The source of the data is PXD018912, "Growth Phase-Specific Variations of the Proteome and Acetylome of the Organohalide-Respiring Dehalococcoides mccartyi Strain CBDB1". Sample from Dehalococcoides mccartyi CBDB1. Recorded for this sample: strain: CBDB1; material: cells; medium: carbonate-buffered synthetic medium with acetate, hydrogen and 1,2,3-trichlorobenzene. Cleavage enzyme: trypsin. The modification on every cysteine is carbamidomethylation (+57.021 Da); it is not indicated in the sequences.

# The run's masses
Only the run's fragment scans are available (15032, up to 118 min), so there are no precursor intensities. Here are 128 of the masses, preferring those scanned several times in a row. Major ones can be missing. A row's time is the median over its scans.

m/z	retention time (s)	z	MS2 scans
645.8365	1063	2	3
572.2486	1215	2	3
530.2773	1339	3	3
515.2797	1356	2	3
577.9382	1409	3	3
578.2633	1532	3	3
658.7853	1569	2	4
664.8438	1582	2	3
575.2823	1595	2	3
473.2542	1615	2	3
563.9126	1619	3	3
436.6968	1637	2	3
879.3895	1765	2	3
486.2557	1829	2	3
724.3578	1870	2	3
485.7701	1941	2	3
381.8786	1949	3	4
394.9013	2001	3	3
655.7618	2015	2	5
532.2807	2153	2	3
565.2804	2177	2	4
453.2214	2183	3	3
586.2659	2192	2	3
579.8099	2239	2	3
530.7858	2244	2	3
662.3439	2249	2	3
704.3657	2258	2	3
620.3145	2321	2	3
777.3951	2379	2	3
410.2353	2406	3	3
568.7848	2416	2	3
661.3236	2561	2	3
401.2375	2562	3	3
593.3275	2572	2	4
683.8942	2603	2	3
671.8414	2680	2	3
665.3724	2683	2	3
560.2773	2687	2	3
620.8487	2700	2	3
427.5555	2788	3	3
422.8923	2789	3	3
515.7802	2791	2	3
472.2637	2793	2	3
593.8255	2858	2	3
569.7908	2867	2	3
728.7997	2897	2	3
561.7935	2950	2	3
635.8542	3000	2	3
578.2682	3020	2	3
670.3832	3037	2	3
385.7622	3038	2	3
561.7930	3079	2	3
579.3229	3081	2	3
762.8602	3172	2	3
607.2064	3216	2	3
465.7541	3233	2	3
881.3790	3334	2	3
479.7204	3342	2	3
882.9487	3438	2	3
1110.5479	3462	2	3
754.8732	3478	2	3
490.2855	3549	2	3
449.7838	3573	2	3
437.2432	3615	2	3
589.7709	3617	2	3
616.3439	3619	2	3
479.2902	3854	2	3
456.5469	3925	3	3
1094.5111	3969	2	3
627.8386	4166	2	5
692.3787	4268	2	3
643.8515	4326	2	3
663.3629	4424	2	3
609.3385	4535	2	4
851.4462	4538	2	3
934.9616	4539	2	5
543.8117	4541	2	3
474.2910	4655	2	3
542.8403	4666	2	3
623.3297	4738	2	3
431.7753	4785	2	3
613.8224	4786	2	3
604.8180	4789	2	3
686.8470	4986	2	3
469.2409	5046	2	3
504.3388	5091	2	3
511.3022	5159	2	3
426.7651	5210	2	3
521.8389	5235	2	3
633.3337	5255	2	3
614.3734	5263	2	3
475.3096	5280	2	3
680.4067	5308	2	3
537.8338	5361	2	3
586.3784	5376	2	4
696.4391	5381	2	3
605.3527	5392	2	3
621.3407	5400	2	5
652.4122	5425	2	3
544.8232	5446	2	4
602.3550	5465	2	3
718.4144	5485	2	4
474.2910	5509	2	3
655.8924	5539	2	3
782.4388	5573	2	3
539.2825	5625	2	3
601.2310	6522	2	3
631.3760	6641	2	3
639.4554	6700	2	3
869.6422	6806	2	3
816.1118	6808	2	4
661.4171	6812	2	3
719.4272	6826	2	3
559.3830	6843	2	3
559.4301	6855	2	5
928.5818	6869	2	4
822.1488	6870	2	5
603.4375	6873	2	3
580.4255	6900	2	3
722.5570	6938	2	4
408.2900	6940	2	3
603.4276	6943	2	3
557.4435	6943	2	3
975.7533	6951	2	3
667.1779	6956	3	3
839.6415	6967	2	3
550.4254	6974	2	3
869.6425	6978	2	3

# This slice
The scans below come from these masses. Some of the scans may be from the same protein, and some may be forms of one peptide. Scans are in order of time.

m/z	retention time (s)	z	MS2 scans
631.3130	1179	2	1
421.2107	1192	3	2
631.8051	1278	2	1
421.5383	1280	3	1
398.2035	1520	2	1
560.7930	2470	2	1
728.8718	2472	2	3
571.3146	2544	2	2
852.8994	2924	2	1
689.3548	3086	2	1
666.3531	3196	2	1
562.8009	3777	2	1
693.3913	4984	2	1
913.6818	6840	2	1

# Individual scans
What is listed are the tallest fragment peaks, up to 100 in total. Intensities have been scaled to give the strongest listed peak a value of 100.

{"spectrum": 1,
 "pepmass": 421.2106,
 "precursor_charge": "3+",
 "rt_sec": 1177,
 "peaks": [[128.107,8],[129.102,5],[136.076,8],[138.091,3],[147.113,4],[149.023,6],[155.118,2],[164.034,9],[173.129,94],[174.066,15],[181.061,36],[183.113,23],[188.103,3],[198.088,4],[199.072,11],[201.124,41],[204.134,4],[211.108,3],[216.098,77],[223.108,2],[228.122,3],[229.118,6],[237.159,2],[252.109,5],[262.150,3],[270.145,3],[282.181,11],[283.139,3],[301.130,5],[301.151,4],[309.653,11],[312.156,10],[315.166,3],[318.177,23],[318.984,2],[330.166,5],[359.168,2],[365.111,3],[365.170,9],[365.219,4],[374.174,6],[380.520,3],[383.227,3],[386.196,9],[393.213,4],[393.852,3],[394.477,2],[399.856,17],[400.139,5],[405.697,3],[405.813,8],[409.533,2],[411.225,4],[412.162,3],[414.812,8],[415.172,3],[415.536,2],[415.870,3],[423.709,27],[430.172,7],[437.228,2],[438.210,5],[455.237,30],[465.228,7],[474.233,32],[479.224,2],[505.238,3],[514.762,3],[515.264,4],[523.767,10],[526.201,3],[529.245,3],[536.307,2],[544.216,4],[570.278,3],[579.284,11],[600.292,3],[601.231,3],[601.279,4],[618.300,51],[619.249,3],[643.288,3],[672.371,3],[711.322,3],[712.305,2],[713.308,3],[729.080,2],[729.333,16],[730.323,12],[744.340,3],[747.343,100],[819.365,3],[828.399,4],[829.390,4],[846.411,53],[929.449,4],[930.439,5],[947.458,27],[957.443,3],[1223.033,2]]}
Match: SQVTVEYHNGK (99%)
Protein: S-adenosylmethionine synthase (metK, Q3ZZN7)
Marked peaks: {"y(1)-H2O": 129.102, "Imm-Y": 136.076, "y(1)": 147.113, "internal VT-CO": 173.129, "internal VT-H2O": 183.113, "a(2)": 188.103, "b(2)-H2O": 198.088, "b(2)-NH3": 199.072, "internal VT": 201.124, "y(2)": 204.134, "internal VE-H2O": 211.108, "b(2)": 216.098, "y(4)(2+)": 228.122, "internal VE": 229.118, "internal HN": 252.109, "internal YH": 301.130, "y(3)-NH3": 301.151, "y(5)(2+)": 309.653, "internal TVE-H2O": 312.156, "b(3)": 315.166, "y(3)": 318.177, "internal TVE": 330.166, "y(6)-H2O(2+)": 365.170, "y(6)(2+)": 374.174, "internal EYH-H2O": 412.162, "internal YHN": 415.172, "p-NH3(3+)": 415.536, "p-NH3(3+) isotope": 415.870, "y(7)(2+)": 423.709, "internal EYH": 430.172, "y(4)-H2O": 437.228, "y(4)-NH3": 438.210, "y(4)": 455.237, "y(8)-H2O(2+)": 465.228, "y(8)(2+)": 474.233, "y(9)-H2O(2+)": 514.762, "y(9)(2+)": 523.767, "internal VEYH": 529.245, "internal EYHN": 544.216, "y(10)-NH3(2+)": 579.284, "y(5)-NH3": 601.279, "y(5)": 618.300, "y(6)-H2O": 729.333, "y(6)": 747.343, "y(7)-H2O": 828.399, "y(7)-NH3": 829.390, "y(7)": 846.411, "y(8)-H2O": 929.449, "y(8)-NH3": 930.439, "y(8)": 947.458}

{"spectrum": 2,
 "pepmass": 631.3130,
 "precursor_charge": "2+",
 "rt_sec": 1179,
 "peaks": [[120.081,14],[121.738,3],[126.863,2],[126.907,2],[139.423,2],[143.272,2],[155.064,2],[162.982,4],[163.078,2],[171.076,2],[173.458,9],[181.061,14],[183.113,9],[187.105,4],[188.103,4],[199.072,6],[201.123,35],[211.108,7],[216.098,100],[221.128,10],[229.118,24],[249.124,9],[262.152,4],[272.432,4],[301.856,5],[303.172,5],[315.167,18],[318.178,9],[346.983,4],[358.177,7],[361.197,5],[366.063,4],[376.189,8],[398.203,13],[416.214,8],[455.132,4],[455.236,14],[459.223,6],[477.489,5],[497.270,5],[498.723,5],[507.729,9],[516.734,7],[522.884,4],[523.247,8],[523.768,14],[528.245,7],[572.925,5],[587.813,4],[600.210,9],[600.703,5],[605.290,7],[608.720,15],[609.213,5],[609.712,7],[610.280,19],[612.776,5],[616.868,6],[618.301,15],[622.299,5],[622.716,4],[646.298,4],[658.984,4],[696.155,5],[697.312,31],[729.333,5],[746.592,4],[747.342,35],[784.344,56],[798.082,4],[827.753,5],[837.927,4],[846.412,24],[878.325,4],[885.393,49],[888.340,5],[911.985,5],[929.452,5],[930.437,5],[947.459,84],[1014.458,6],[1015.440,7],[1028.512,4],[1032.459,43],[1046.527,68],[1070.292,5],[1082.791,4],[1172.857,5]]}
The same neutral mass as scan 1, at another charge and at about the same time. Recurring here: that scan's b(3), y(3), y(4), y(5), y(6), y(7), y(8) and y(9)(2+).
Match: SQVTVEYHNGK (99%)
Protein: S-adenosylmethionine synthase (metK, Q3ZZN7)
Marked peaks: {"internal VT-H2O": 183.113, "a(2)": 188.103, "b(2)-NH3": 199.072, "internal VT": 201.123, "internal VE-H2O": 211.108, "b(2)": 216.098, "internal VE": 229.118, "b(3)": 315.167, "y(3)": 318.178, "b(4)-H2O": 398.203, "b(4)": 416.214, "y(4)": 455.236, "b(5)-H2O": 497.270, "y(9)(2+)": 523.768, "y(5)": 618.301, "y(6)-H2O": 729.333, "y(6)": 747.342, "y(7)": 846.412, "y(8)-H2O": 929.452, "y(8)-NH3": 930.437, "y(8)": 947.459, "y(9)-H2O": 1028.512, "y(9)": 1046.527}

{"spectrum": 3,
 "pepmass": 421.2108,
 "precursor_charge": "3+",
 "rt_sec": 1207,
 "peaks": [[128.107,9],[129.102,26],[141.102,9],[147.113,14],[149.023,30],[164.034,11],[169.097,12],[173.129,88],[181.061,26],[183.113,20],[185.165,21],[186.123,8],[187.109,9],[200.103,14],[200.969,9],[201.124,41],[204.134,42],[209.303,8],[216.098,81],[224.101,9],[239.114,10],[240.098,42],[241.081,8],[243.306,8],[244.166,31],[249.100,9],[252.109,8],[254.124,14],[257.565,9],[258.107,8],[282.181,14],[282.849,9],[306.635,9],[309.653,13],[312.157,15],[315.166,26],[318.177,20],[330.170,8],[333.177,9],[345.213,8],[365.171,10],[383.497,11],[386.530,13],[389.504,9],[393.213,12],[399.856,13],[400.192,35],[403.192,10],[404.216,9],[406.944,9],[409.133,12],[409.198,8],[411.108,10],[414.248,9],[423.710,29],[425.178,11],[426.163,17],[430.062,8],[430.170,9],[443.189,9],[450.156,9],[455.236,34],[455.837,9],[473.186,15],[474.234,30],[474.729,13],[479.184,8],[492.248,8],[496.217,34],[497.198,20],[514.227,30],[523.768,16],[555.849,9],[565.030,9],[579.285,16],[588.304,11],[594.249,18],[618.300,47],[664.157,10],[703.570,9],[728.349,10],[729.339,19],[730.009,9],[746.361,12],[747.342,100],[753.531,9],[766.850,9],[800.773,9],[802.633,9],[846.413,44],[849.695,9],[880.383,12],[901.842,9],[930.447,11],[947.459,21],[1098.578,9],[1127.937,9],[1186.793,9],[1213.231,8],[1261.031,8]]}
Same precursor as scan 1. The peaks in common include that scan's y(5), y(5)(2+), y(6), y(7), y(7)(2+), y(8), y(8)(2+) and y(9)(2+).
Match: SQVTVEYHNGK (99%)
Protein: S-adenosylmethionine synthase (metK, Q3ZZN7)
Marked peaks: {"y(1)-H2O": 129.102, "y(1)": 147.113, "y(2)-H2O": 186.123, "y(2)-NH3": 187.109, "y(2)": 204.134, "b(2)": 216.098, "y(5)(2+)": 309.653, "b(3)": 315.166, "y(3)": 318.177, "y(6)-H2O(2+)": 365.171, "y(7)(2+)": 423.710, "internal EYH": 430.170, "y(4)": 455.236, "y(8)(2+)": 474.234, "y(9)(2+)": 523.768, "y(10)-NH3(2+)": 579.285, "y(5)": 618.300, "y(6)-H2O": 729.339, "y(6)": 747.342, "y(7)": 846.413, "y(8)": 947.459}

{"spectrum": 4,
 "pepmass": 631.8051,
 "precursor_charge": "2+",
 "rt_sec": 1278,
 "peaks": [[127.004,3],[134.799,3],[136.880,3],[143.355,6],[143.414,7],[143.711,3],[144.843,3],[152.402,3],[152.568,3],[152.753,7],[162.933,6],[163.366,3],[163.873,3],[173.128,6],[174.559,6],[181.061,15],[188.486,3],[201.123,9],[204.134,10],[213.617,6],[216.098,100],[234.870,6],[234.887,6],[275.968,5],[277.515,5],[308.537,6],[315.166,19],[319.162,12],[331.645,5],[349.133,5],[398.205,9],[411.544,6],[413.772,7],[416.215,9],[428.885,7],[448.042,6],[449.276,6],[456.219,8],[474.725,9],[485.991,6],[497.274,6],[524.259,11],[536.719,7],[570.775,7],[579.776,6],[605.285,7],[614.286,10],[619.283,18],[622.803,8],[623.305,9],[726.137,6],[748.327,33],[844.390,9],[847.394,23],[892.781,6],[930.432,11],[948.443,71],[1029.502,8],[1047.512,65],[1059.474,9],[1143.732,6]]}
Relative to scan 2, this peptide measures about 0.98 Da heavier. Recurring here: that scan's b(2), b(3) and b(4). Moved by the same mass: scan 2's y(3) to 319.162, y(4) to 456.219, y(5) to 619.283, y(6) to 748.327, y(7) to 847.394.
Match: SQVTVEYHN[Deamidated]GK (99%)
Protein: S-adenosylmethionine synthase (metK, Q3ZZN7)
Marked peaks: {"internal VT-CO": 173.128, "internal VT": 201.123, "y(2)": 204.134, "b(2)": 216.098, "b(3)": 315.166, "y(3)": 319.162, "b(4)-H2O": 398.205, "b(4)": 416.215, "y(4)": 456.219, "y(8)(2+)": 474.725, "b(5)-H2O": 497.274, "y(9)(2+)": 524.259, "y(10)-NH3(2+)": 579.776, "y(5)": 619.283, "p-H2O(2+)": 622.803, "p-H2O(2+) isotope": 623.305, "y(6)": 748.327, "y(7)": 847.394, "y(8)-H2O": 930.432, "y(8)": 948.443, "y(9)-H2O": 1029.502, "y(9)": 1047.512, "b(9)": 1059.474}

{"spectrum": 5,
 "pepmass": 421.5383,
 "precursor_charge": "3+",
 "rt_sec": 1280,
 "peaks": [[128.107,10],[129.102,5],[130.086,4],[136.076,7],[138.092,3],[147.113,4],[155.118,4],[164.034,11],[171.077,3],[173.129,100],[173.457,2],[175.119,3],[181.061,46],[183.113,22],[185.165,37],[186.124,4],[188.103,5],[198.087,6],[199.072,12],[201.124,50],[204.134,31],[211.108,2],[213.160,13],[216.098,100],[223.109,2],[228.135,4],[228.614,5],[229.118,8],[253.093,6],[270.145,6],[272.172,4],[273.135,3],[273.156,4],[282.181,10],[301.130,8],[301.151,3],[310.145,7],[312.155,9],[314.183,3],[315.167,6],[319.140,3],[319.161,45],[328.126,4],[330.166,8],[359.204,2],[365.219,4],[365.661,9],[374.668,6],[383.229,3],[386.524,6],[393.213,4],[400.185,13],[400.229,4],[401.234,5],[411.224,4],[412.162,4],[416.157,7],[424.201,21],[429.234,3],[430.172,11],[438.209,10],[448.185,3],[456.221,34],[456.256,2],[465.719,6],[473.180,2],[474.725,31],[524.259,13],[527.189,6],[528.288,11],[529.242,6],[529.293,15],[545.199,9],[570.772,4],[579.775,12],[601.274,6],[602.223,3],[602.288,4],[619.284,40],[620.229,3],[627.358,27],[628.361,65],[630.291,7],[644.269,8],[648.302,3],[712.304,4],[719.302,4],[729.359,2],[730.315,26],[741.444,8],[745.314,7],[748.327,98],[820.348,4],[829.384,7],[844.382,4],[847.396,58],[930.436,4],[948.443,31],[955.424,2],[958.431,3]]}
The same neutral mass as scan 4, in a different charge state and at about the same time. Recurring here: scan 4's y(3), y(4), y(5), y(6), y(7), y(8), y(8)(2+) and y(9)(2+).
Match: SQVTVEYHN[Deamidated]GK (99%)
Protein: S-adenosylmethionine synthase (metK, Q3ZZN7)
Marked peaks: {"y(1)-H2O": 129.102, "y(1)-NH3": 130.086, "Imm-Y": 136.076, "y(1)": 147.113, "internal VT-CO": 173.129, "internal VT-H2O": 183.113, "y(2)-H2O": 186.124, "a(2)": 188.103, "b(2)-H2O": 198.087, "b(2)-NH3": 199.072, "internal VT": 201.124, "y(2)": 204.134, "internal VE-H2O": 211.108, "b(2)": 216.098, "internal QV": 228.135, "y(4)(2+)": 228.614, "internal VE": 229.118, "internal HN[Deamidated]": 253.093, "internal YH-CO": 273.135, "internal YH": 301.130, "y(3)-H2O": 301.151, "y(5)(2+)": 310.145, "internal TVE-H2O": 312.155, "b(3)": 315.167, "y(3)": 319.161, "internal TVE": 330.166, "y(6)-H2O(2+)": 365.661, "y(6)(2+)": 374.668, "internal EYH-H2O": 412.162, "internal YHN[Deamidated]": 416.157, "y(7)(2+)": 424.201, "internal VTVE": 429.234, "internal EYH": 430.172, "y(4)-H2O": 438.209, "y(4)": 456.221, "y(8)-H2O(2+)": 465.719, "internal YHN[Deamidated]G": 473.180, "y(8)(2+)": 474.725, "y(9)(2+)": 524.259, "internal VEYH": 529.242, "internal EYHN[Deamidated]": 545.199, "y(10)-NH3(2+)": 579.775, "y(5)": 619.284, "y(6)-H2O": 730.315, "y(6)": 748.327, "y(7)-H2O": 829.384, "y(7)": 847.396, "y(8)-H2O": 930.436, "y(8)": 948.443}

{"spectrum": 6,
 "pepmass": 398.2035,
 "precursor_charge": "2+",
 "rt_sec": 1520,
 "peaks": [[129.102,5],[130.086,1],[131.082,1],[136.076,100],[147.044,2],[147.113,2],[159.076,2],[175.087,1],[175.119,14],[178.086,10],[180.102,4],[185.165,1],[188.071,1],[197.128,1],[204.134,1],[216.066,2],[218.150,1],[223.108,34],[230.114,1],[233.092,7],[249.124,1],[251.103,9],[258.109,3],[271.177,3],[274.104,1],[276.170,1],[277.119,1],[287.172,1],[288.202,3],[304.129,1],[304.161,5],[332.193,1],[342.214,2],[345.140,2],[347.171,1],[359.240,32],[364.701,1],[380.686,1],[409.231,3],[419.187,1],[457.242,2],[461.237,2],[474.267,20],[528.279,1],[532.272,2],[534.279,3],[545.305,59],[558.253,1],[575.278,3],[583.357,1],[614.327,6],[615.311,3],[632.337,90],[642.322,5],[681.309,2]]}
Match: YSADALR (85%); else YSADAIR (15%)
Protein: Cysteine--tRNA ligase (cysS, Q3ZWG4)
Marked peaks (first sequence): {"internal SA-CO": 131.082, "Imm-Y": 136.076, "internal SA": 159.076, "y(1)": 175.119, "a(2)": 223.108, "b(2)-H2O": 233.092, "b(2)": 251.103, "internal ADA": 258.109, "y(2)-NH3": 271.177, "internal SAD": 274.104, "y(2)": 288.202, "b(3)-H2O": 304.129, "y(3)-NH3": 342.214, "internal SADA": 345.140, "y(3)": 359.240, "y(4)-NH3": 457.242, "y(4)": 474.267, "y(5)-NH3": 528.279, "y(5)": 545.305, "y(6)-H2O": 614.327, "y(6)-NH3": 615.311, "y(6)": 632.337}

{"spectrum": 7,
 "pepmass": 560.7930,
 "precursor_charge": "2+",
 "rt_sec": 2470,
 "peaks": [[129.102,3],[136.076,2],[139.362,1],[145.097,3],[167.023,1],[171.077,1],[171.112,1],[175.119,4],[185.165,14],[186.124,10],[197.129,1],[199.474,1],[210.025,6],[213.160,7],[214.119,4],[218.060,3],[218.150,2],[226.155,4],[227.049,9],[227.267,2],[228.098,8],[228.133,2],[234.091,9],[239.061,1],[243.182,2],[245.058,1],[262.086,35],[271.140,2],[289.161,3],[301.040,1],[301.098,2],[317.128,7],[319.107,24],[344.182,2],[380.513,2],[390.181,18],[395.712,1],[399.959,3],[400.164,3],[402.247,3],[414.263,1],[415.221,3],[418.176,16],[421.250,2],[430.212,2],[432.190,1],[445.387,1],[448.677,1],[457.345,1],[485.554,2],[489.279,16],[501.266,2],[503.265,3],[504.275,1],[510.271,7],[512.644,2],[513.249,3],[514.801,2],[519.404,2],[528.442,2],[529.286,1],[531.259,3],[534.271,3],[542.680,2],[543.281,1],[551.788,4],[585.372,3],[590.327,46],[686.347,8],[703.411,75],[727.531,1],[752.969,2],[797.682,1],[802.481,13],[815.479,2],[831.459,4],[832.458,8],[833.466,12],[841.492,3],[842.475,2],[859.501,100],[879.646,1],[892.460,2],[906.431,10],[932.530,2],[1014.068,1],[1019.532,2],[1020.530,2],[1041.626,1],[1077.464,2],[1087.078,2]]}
Match: TCGVLTSINR (99%)
Protein: S-adenosylmethionine synthase (metK, Q3ZZN7)
Marked peaks: {"y(1)": 175.119, "internal VL-CO": 185.165, "internal VL": 213.160, "internal CG": 218.060, "internal IN": 228.133, "a(2)": 234.091, "b(2)": 262.086, "y(2)": 289.161, "b(3)-H2O": 301.098, "internal CGV": 317.128, "b(3)": 319.107, "a(4)": 390.181, "b(4)-H2O": 400.164, "y(3)": 402.247, "b(4)": 418.176, "y(8)-H2O(2+)": 421.250, "internal CGVL": 430.212, "y(4)": 489.279, "y(9)-H2O(2+)": 501.266, "a(5)": 503.265, "y(9)(2+)": 510.271, "b(5)-H2O": 513.249, "b(5)": 531.259, "p-H2O(2+)": 551.788, "y(5)": 590.327, "y(6)": 703.411, "y(7)": 802.481, "y(8)-H2O": 841.492, "y(8)-NH3": 842.475, "y(8)": 859.501, "y(9)": 1019.532, "y(9) isotope": 1020.530}

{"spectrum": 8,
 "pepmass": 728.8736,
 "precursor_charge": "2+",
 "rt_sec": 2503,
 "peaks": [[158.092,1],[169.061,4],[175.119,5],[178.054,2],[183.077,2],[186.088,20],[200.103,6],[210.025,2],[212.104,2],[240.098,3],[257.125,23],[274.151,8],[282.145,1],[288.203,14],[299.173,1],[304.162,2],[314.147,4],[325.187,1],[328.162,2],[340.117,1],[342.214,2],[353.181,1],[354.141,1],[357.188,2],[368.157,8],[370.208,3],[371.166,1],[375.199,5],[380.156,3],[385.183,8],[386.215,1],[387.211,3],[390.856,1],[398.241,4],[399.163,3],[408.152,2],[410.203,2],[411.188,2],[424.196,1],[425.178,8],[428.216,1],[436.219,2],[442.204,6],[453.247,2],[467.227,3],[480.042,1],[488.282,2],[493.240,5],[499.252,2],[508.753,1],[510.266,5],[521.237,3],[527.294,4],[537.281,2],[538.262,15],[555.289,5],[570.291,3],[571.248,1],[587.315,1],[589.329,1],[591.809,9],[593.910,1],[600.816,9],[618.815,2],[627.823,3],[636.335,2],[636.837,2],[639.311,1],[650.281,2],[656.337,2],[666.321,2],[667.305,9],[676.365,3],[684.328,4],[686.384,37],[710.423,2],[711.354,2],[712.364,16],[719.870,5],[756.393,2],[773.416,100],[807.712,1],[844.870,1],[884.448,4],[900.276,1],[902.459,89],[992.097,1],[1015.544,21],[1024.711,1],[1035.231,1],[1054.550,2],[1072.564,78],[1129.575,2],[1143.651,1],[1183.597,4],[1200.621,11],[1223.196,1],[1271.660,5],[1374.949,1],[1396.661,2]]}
Match: ANAQGIEPSTLAER (99%)
Protein: Cysteine--tRNA ligase (cysS, Q3ZWG4)
Marked peaks: {"a(2)": 158.092, "b(2)-NH3": 169.061, "y(1)": 175.119, "b(2)": 186.088, "internal AQ": 200.103, "b(3)-NH3": 240.098, "b(3)": 257.125, "internal QGI": 299.173, "y(2)": 304.162, "internal NAQ": 314.147, "y(3)-H2O": 357.188, "b(4)-NH3": 368.157, "internal AQGI": 370.208, "internal NAQG": 371.166, "y(3)": 375.199, "b(4)": 385.183, "y(7)(2+)": 387.211, "b(5)-H2O": 424.196, "b(5)-NH3": 425.178, "internal QGIE": 428.216, "b(5)": 442.204, "y(4)": 488.282, "a(6)": 527.294, "b(6)-H2O": 537.281, "b(6)-NH3": 538.262, "b(6)": 555.289, "y(5)": 589.329, "y(11)-H2O(2+)": 591.809, "y(11)(2+)": 600.816, "y(12)-NH3(2+)": 627.823, "y(12)(2+)": 636.335, "y(12)(2+) isotope": 636.837, "a(7)": 656.337, "b(7)-H2O": 666.321, "b(7)-NH3": 667.305, "y(6)": 676.365, "b(7)": 684.328, "p-H2O(2+)": 719.870, "y(7)-NH3": 756.393, "y(7)": 773.416, "y(8)-H2O": 884.448, "y(8)": 902.459, "y(9)": 1015.544, "y(10)-H2O": 1054.550, "y(10)": 1072.564, "y(11)-NH3": 1183.597, "y(11)": 1200.621, "y(12)": 1271.660}

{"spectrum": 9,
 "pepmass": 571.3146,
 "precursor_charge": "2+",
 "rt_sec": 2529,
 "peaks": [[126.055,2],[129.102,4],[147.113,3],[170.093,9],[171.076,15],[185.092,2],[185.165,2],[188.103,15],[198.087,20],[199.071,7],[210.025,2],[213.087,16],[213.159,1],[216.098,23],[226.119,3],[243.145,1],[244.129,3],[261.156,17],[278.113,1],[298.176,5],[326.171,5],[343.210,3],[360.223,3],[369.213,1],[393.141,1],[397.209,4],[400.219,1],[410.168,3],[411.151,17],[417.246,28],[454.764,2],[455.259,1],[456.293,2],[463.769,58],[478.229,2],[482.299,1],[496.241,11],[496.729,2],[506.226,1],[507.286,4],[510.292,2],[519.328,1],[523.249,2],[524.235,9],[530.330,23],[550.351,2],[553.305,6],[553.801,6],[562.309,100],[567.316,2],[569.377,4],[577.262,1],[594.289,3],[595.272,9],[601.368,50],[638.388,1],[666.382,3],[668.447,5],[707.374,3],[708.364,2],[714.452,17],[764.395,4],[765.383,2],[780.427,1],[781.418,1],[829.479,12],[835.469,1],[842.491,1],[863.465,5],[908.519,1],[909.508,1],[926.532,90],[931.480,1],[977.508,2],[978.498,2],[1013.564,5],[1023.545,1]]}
Match: QSPDIALGVNK (99%)
Protein: S-adenosylmethionine synthase (metK, Q3ZZN7)
Marked peaks: {"y(1)-H2O": 129.102, "y(1)": 147.113, "internal SP": 185.092, "a(2)": 188.103, "b(2)-H2O": 198.087, "b(2)-NH3": 199.071, "internal PD": 213.087, "b(2)": 216.098, "y(2)-H2O": 243.145, "y(2)-NH3": 244.129, "y(2)": 261.156, "internal PDI": 326.171, "y(3)": 360.223, "internal PDIA": 397.209, "y(4)-NH3": 400.219, "b(4)-H2O": 410.168, "b(4)-NH3": 411.151, "y(4)": 417.246, "y(9)-H2O(2+)": 454.764, "y(9)-NH3(2+)": 455.259, "y(9)(2+)": 463.769, "y(10)(2+)": 507.286, "internal PDIAL": 510.292, "b(5)-H2O": 523.249, "b(5)-NH3": 524.235, "y(5)": 530.330, "p-H2O(2+)": 562.309, "internal PDIALG": 567.316, "b(6)-H2O": 594.289, "b(6)-NH3": 595.272, "y(6)": 601.368, "b(7)-H2O": 707.374, "b(7)-NH3": 708.364, "y(7)": 714.452, "b(8)-H2O": 764.395, "b(8)-NH3": 765.383, "y(8)": 829.479, "b(9)-H2O": 863.465, "y(9)-H2O": 908.519, "y(9)-NH3": 909.508, "y(9)": 926.532, "b(10)-H2O": 977.508, "b(10)-NH3": 978.498, "y(10)": 1013.564}

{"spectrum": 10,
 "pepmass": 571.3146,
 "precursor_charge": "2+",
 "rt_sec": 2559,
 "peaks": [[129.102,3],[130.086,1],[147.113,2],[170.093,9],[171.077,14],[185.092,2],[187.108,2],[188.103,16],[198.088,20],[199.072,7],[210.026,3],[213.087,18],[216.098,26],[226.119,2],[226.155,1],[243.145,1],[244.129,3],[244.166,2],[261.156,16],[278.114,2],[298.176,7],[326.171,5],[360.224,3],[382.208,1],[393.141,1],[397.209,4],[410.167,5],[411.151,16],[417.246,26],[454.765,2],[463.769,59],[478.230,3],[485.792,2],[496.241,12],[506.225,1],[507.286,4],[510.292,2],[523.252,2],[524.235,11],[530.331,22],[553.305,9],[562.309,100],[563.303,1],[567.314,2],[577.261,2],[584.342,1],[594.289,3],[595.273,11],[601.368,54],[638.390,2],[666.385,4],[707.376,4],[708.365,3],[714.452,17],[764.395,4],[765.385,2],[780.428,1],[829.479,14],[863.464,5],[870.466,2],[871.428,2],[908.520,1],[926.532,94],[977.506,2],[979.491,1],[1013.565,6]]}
The same precursor as scan 9. Shared peaks include scan 9's y(5), y(6), y(7), y(8), y(9), y(9)(2+), y(10) and y(10)(2+).
Match: QSPDIALGVNK (99%)
Protein: S-adenosylmethionine synthase (metK, Q3ZZN7)
Marked peaks: {"y(1)-H2O": 129.102, "y(1)-NH3": 130.086, "y(1)": 147.113, "internal SP": 185.092, "a(2)": 188.103, "b(2)-H2O": 198.088, "b(2)-NH3": 199.072, "internal PD": 213.087, "b(2)": 216.098, "y(2)-H2O": 243.145, "y(2)-NH3": 244.129, "y(2)": 261.156, "internal PDI": 326.171, "y(3)": 360.224, "internal PDIA": 397.209, "b(4)-H2O": 410.167, "b(4)-NH3": 411.151, "y(4)": 417.246, "y(9)-H2O(2+)": 454.765, "y(9)(2+)": 463.769, "y(10)(2+)": 507.286, "internal PDIAL": 510.292, "b(5)-H2O": 523.252, "b(5)-NH3": 524.235, "y(5)": 530.331, "p-H2O(2+)": 562.309, "internal PDIALG": 567.314, "y(6)-NH3": 584.342, "b(6)-H2O": 594.289, "b(6)-NH3": 595.273, "y(6)": 601.368, "b(7)-H2O": 707.376, "y(7)": 714.452, "b(8)-H2O": 764.395, "b(8)-NH3": 765.385, "y(8)": 829.479, "b(9)-H2O": 863.464, "y(9)-H2O": 908.520, "y(9)": 926.532, "b(10)-H2O": 977.506, "y(10)": 1013.565}

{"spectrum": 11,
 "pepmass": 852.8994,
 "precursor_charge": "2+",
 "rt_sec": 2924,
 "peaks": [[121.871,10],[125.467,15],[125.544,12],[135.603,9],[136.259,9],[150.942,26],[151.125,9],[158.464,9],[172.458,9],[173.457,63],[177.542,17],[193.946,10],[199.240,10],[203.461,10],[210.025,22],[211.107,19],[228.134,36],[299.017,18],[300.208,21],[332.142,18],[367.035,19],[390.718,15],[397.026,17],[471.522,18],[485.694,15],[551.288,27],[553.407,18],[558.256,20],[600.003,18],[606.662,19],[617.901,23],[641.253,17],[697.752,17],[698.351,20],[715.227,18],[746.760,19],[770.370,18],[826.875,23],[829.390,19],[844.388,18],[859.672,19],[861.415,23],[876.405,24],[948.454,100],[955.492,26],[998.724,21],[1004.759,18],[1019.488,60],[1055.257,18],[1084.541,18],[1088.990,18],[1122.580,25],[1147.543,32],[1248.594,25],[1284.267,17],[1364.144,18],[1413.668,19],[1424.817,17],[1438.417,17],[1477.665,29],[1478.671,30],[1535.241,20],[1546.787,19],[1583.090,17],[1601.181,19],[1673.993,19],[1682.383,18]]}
Match: VQDNTQASYFGM[Oxidation]VTK (99%)
Protein: Methionyl-tRNA formyltransferase (fmt, Q3ZZW0)
Marked peaks: {"b(2)-NH3": 211.107, "b(2)": 228.134, "y(5)": 551.288, "b(5)": 558.256, "y(6)": 698.351, "b(8)": 844.388, "y(7)": 861.415, "y(8)": 948.454, "y(9)-CH4SO": 955.492, "y(9)": 1019.488, "y(10)": 1147.543, "y(11)": 1248.594, "y(13)-CH4SO": 1413.668, "y(13)": 1477.665, "y(13) isotope": 1478.671}

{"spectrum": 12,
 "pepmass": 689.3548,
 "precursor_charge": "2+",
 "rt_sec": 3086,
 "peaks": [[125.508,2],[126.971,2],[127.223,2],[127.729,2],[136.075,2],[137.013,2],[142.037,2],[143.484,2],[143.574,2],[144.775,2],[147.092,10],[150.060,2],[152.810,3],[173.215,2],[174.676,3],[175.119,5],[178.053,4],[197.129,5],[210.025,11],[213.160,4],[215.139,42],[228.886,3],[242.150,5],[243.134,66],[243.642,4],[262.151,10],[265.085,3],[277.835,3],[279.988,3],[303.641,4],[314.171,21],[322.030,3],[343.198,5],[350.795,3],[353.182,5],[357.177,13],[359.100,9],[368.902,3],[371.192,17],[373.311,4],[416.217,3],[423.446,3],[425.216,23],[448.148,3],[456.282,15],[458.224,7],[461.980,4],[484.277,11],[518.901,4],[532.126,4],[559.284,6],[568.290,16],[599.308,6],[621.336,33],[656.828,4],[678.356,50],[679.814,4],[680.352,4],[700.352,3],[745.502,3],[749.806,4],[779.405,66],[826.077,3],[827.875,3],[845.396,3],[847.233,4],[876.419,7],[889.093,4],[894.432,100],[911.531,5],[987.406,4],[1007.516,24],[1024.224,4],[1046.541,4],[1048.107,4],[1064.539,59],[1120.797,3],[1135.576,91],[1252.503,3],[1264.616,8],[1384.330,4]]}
Match: LEAGLDTGPVYSR (99%)
Protein: Methionyl-tRNA formyltransferase (fmt, Q3ZZW0)
Marked peaks: {"Imm-Y": 136.075, "y(1)": 175.119, "internal PV": 197.129, "a(2)": 215.139, "internal AGL": 242.150, "b(2)": 243.134, "y(2)": 262.151, "b(3)": 314.171, "a(4)": 343.198, "b(4)-H2O": 353.182, "internal AGLD": 357.177, "b(4)": 371.192, "y(3)": 425.216, "a(5)": 456.282, "b(5)": 484.277, "y(11)-H2O(2+)": 559.284, "y(11)(2+)": 568.290, "b(6)": 599.308, "y(5)": 621.336, "y(6)": 678.356, "p-H2O(2+)": 680.352, "b(7)": 700.352, "y(7)": 779.405, "y(8)-H2O": 876.419, "y(8)": 894.432, "y(9)": 1007.516, "y(10)": 1064.539, "y(11)": 1135.576, "y(12)": 1264.616}

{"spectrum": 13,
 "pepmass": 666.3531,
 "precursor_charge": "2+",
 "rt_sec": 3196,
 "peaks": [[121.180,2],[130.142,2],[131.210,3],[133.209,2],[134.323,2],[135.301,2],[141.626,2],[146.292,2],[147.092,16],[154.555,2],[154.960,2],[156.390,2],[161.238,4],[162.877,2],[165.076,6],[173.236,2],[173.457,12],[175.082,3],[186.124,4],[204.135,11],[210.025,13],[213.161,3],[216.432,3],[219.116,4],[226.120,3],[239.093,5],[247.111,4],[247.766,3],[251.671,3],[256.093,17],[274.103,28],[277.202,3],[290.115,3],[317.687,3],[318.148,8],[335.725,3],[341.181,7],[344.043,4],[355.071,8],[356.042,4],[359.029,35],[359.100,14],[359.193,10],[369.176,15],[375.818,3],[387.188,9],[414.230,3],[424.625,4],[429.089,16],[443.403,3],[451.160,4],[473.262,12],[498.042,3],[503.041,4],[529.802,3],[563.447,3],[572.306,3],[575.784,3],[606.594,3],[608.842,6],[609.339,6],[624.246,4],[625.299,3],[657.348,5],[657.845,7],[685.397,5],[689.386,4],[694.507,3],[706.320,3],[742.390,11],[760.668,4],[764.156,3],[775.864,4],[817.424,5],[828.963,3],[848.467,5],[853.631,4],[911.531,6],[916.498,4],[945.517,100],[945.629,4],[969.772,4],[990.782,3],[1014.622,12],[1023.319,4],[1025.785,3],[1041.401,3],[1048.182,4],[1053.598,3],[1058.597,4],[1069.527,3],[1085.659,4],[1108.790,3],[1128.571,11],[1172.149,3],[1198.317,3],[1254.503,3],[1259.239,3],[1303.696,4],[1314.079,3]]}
Match: N[Deamidated]GTLPYLRPDGK (99%)
Protein: S-adenosylmethionine synthase (metK, Q3ZZN7)
Marked peaks: {"y(2)-H2O": 186.124, "y(2)": 204.135, "b(3)-H2O": 256.093, "b(3)": 274.103, "a(4)": 359.193, "b(4)-H2O": 369.176, "b(4)": 387.188, "y(8)(2+)": 473.262, "y(9)(2+)": 529.802, "y(5)": 572.306, "y(11)(2+)": 608.842, "y(11)(2+) isotope": 609.339, "p-H2O(2+)": 657.348, "p-NH3(2+)": 657.845, "y(6)": 685.397, "b(7)-H2O": 742.390, "y(7)": 848.467, "b(8)": 916.498, "y(8)": 945.517, "y(9)": 1058.597, "b(10)": 1128.571}

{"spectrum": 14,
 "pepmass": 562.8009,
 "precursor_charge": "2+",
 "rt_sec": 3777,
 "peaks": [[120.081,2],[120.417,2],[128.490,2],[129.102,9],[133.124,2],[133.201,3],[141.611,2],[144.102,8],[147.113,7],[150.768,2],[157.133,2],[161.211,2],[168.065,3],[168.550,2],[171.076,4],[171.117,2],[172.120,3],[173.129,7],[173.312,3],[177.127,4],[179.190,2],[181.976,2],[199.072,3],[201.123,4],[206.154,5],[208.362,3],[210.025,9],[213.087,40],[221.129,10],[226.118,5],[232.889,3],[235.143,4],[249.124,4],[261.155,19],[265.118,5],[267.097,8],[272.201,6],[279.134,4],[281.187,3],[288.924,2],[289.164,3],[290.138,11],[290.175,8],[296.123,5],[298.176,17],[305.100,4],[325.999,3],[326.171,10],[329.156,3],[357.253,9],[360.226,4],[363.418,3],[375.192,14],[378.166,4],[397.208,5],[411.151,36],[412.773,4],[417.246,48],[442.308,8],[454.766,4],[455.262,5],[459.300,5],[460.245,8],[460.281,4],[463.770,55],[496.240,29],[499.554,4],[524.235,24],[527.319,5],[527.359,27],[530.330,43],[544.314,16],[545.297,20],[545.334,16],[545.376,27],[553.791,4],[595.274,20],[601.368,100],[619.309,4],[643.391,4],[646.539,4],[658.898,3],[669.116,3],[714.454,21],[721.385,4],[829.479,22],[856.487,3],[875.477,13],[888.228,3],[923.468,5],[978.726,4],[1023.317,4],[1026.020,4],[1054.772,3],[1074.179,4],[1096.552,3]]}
Relative to scan 9, this peptide measures about 17.03 Da lighter. Recurring here: scan 9's y(2), y(3), y(4), y(5), y(6), y(7), y(8) and y(9)(2+). Moved by the same mass: that scan's b(2) to 199.072.
Match: [Gln->pyro-Glu]-QSPDIALGVNK (99%)
Protein: S-adenosylmethionine synthase (metK, Q3ZZN7)
Marked peaks: {"y(1)-H2O": 129.102, "y(1)": 147.113, "a(2)": 171.076, "b(2)": 199.072, "internal PD": 213.087, "y(2)": 261.155, "b(3)": 296.123, "internal PDI": 326.171, "y(3)": 360.226, "internal PDIA": 397.208, "b(4)": 411.151, "y(4)": 417.246, "y(9)-H2O(2+)": 454.766, "y(9)-NH3(2+)": 455.262, "y(9)(2+)": 463.770, "a(5)": 496.240, "b(5)": 524.235, "y(5)": 530.330, "p-H2O(2+)": 553.791, "b(6)": 595.274, "y(6)": 601.368, "y(7)": 714.454, "y(8)": 829.479}

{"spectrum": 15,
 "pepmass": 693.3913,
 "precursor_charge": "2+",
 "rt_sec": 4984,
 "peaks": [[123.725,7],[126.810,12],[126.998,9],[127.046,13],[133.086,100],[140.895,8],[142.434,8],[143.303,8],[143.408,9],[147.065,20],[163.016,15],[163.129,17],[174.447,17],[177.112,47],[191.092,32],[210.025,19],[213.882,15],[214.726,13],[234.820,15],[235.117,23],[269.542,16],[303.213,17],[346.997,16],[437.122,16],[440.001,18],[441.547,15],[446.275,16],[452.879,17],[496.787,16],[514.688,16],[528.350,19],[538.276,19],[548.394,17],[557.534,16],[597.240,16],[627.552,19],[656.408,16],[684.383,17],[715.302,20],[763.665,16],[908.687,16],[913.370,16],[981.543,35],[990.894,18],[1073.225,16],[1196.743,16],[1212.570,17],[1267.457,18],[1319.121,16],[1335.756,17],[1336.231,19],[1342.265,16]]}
Match: unknown

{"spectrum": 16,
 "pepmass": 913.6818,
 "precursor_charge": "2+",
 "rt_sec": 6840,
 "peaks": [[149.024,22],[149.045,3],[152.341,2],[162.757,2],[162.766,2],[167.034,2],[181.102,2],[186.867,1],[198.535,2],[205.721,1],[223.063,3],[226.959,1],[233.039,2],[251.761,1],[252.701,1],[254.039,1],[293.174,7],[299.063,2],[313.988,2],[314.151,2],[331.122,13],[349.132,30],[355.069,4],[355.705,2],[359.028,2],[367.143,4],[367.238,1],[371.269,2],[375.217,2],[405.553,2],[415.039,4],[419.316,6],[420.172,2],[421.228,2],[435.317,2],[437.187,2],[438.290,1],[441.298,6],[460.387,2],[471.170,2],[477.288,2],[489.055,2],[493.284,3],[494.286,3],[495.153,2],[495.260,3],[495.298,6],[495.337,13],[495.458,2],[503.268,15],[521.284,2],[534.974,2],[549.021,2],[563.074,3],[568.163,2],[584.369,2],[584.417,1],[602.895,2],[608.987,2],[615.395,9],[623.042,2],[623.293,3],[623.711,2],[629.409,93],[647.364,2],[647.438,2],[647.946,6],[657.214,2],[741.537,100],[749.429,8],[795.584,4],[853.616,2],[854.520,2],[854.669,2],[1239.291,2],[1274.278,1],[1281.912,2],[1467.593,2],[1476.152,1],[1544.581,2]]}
Match: unidentified

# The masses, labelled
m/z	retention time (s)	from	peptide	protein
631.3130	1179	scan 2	SQVTVEYHNGK	metK
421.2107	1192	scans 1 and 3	SQVTVEYHNGK	metK
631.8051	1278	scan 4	SQVTVEYHN[Deamidated]GK	metK
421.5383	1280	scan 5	SQVTVEYHN[Deamidated]GK	metK
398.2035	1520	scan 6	YSADALR	cysS
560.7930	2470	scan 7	TCGVLTSINR	metK
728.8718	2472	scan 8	ANAQGIEPSTLAER	cysS
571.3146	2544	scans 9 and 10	QSPDIALGVNK	metK
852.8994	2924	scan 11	VQDNTQASYFGM[Oxidation]VTK	fmt
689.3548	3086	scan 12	LEAGLDTGPVYSR	fmt
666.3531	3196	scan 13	N[Deamidated]GTLPYLRPDGK	metK
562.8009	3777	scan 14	[Gln->pyro-Glu]-QSPDIALGVNK	metK
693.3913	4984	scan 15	unlabelled	-
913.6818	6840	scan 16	unlabelled	-

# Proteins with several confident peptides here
- Scans 1, 2, 3, 4, 5, 7, 9, 10, 13 and 14: 4 peptides of S-adenosylmethionine synthase (metK, Q3ZZN7). These scans cover residues 96-116 and 171-193 of its 406 residues.
- Scans 6 and 8: 2 peptides of Cysteine--tRNA ligase (cysS, Q3ZWG4). These scans cover residues 77-90 and 283-289 of its 457 residues.
- Scans 11 and 12: 2 peptides of Methionyl-tRNA formyltransferase (fmt, Q3ZZW0). These scans cover residues 141-153 and 194-208 of its 312 residues.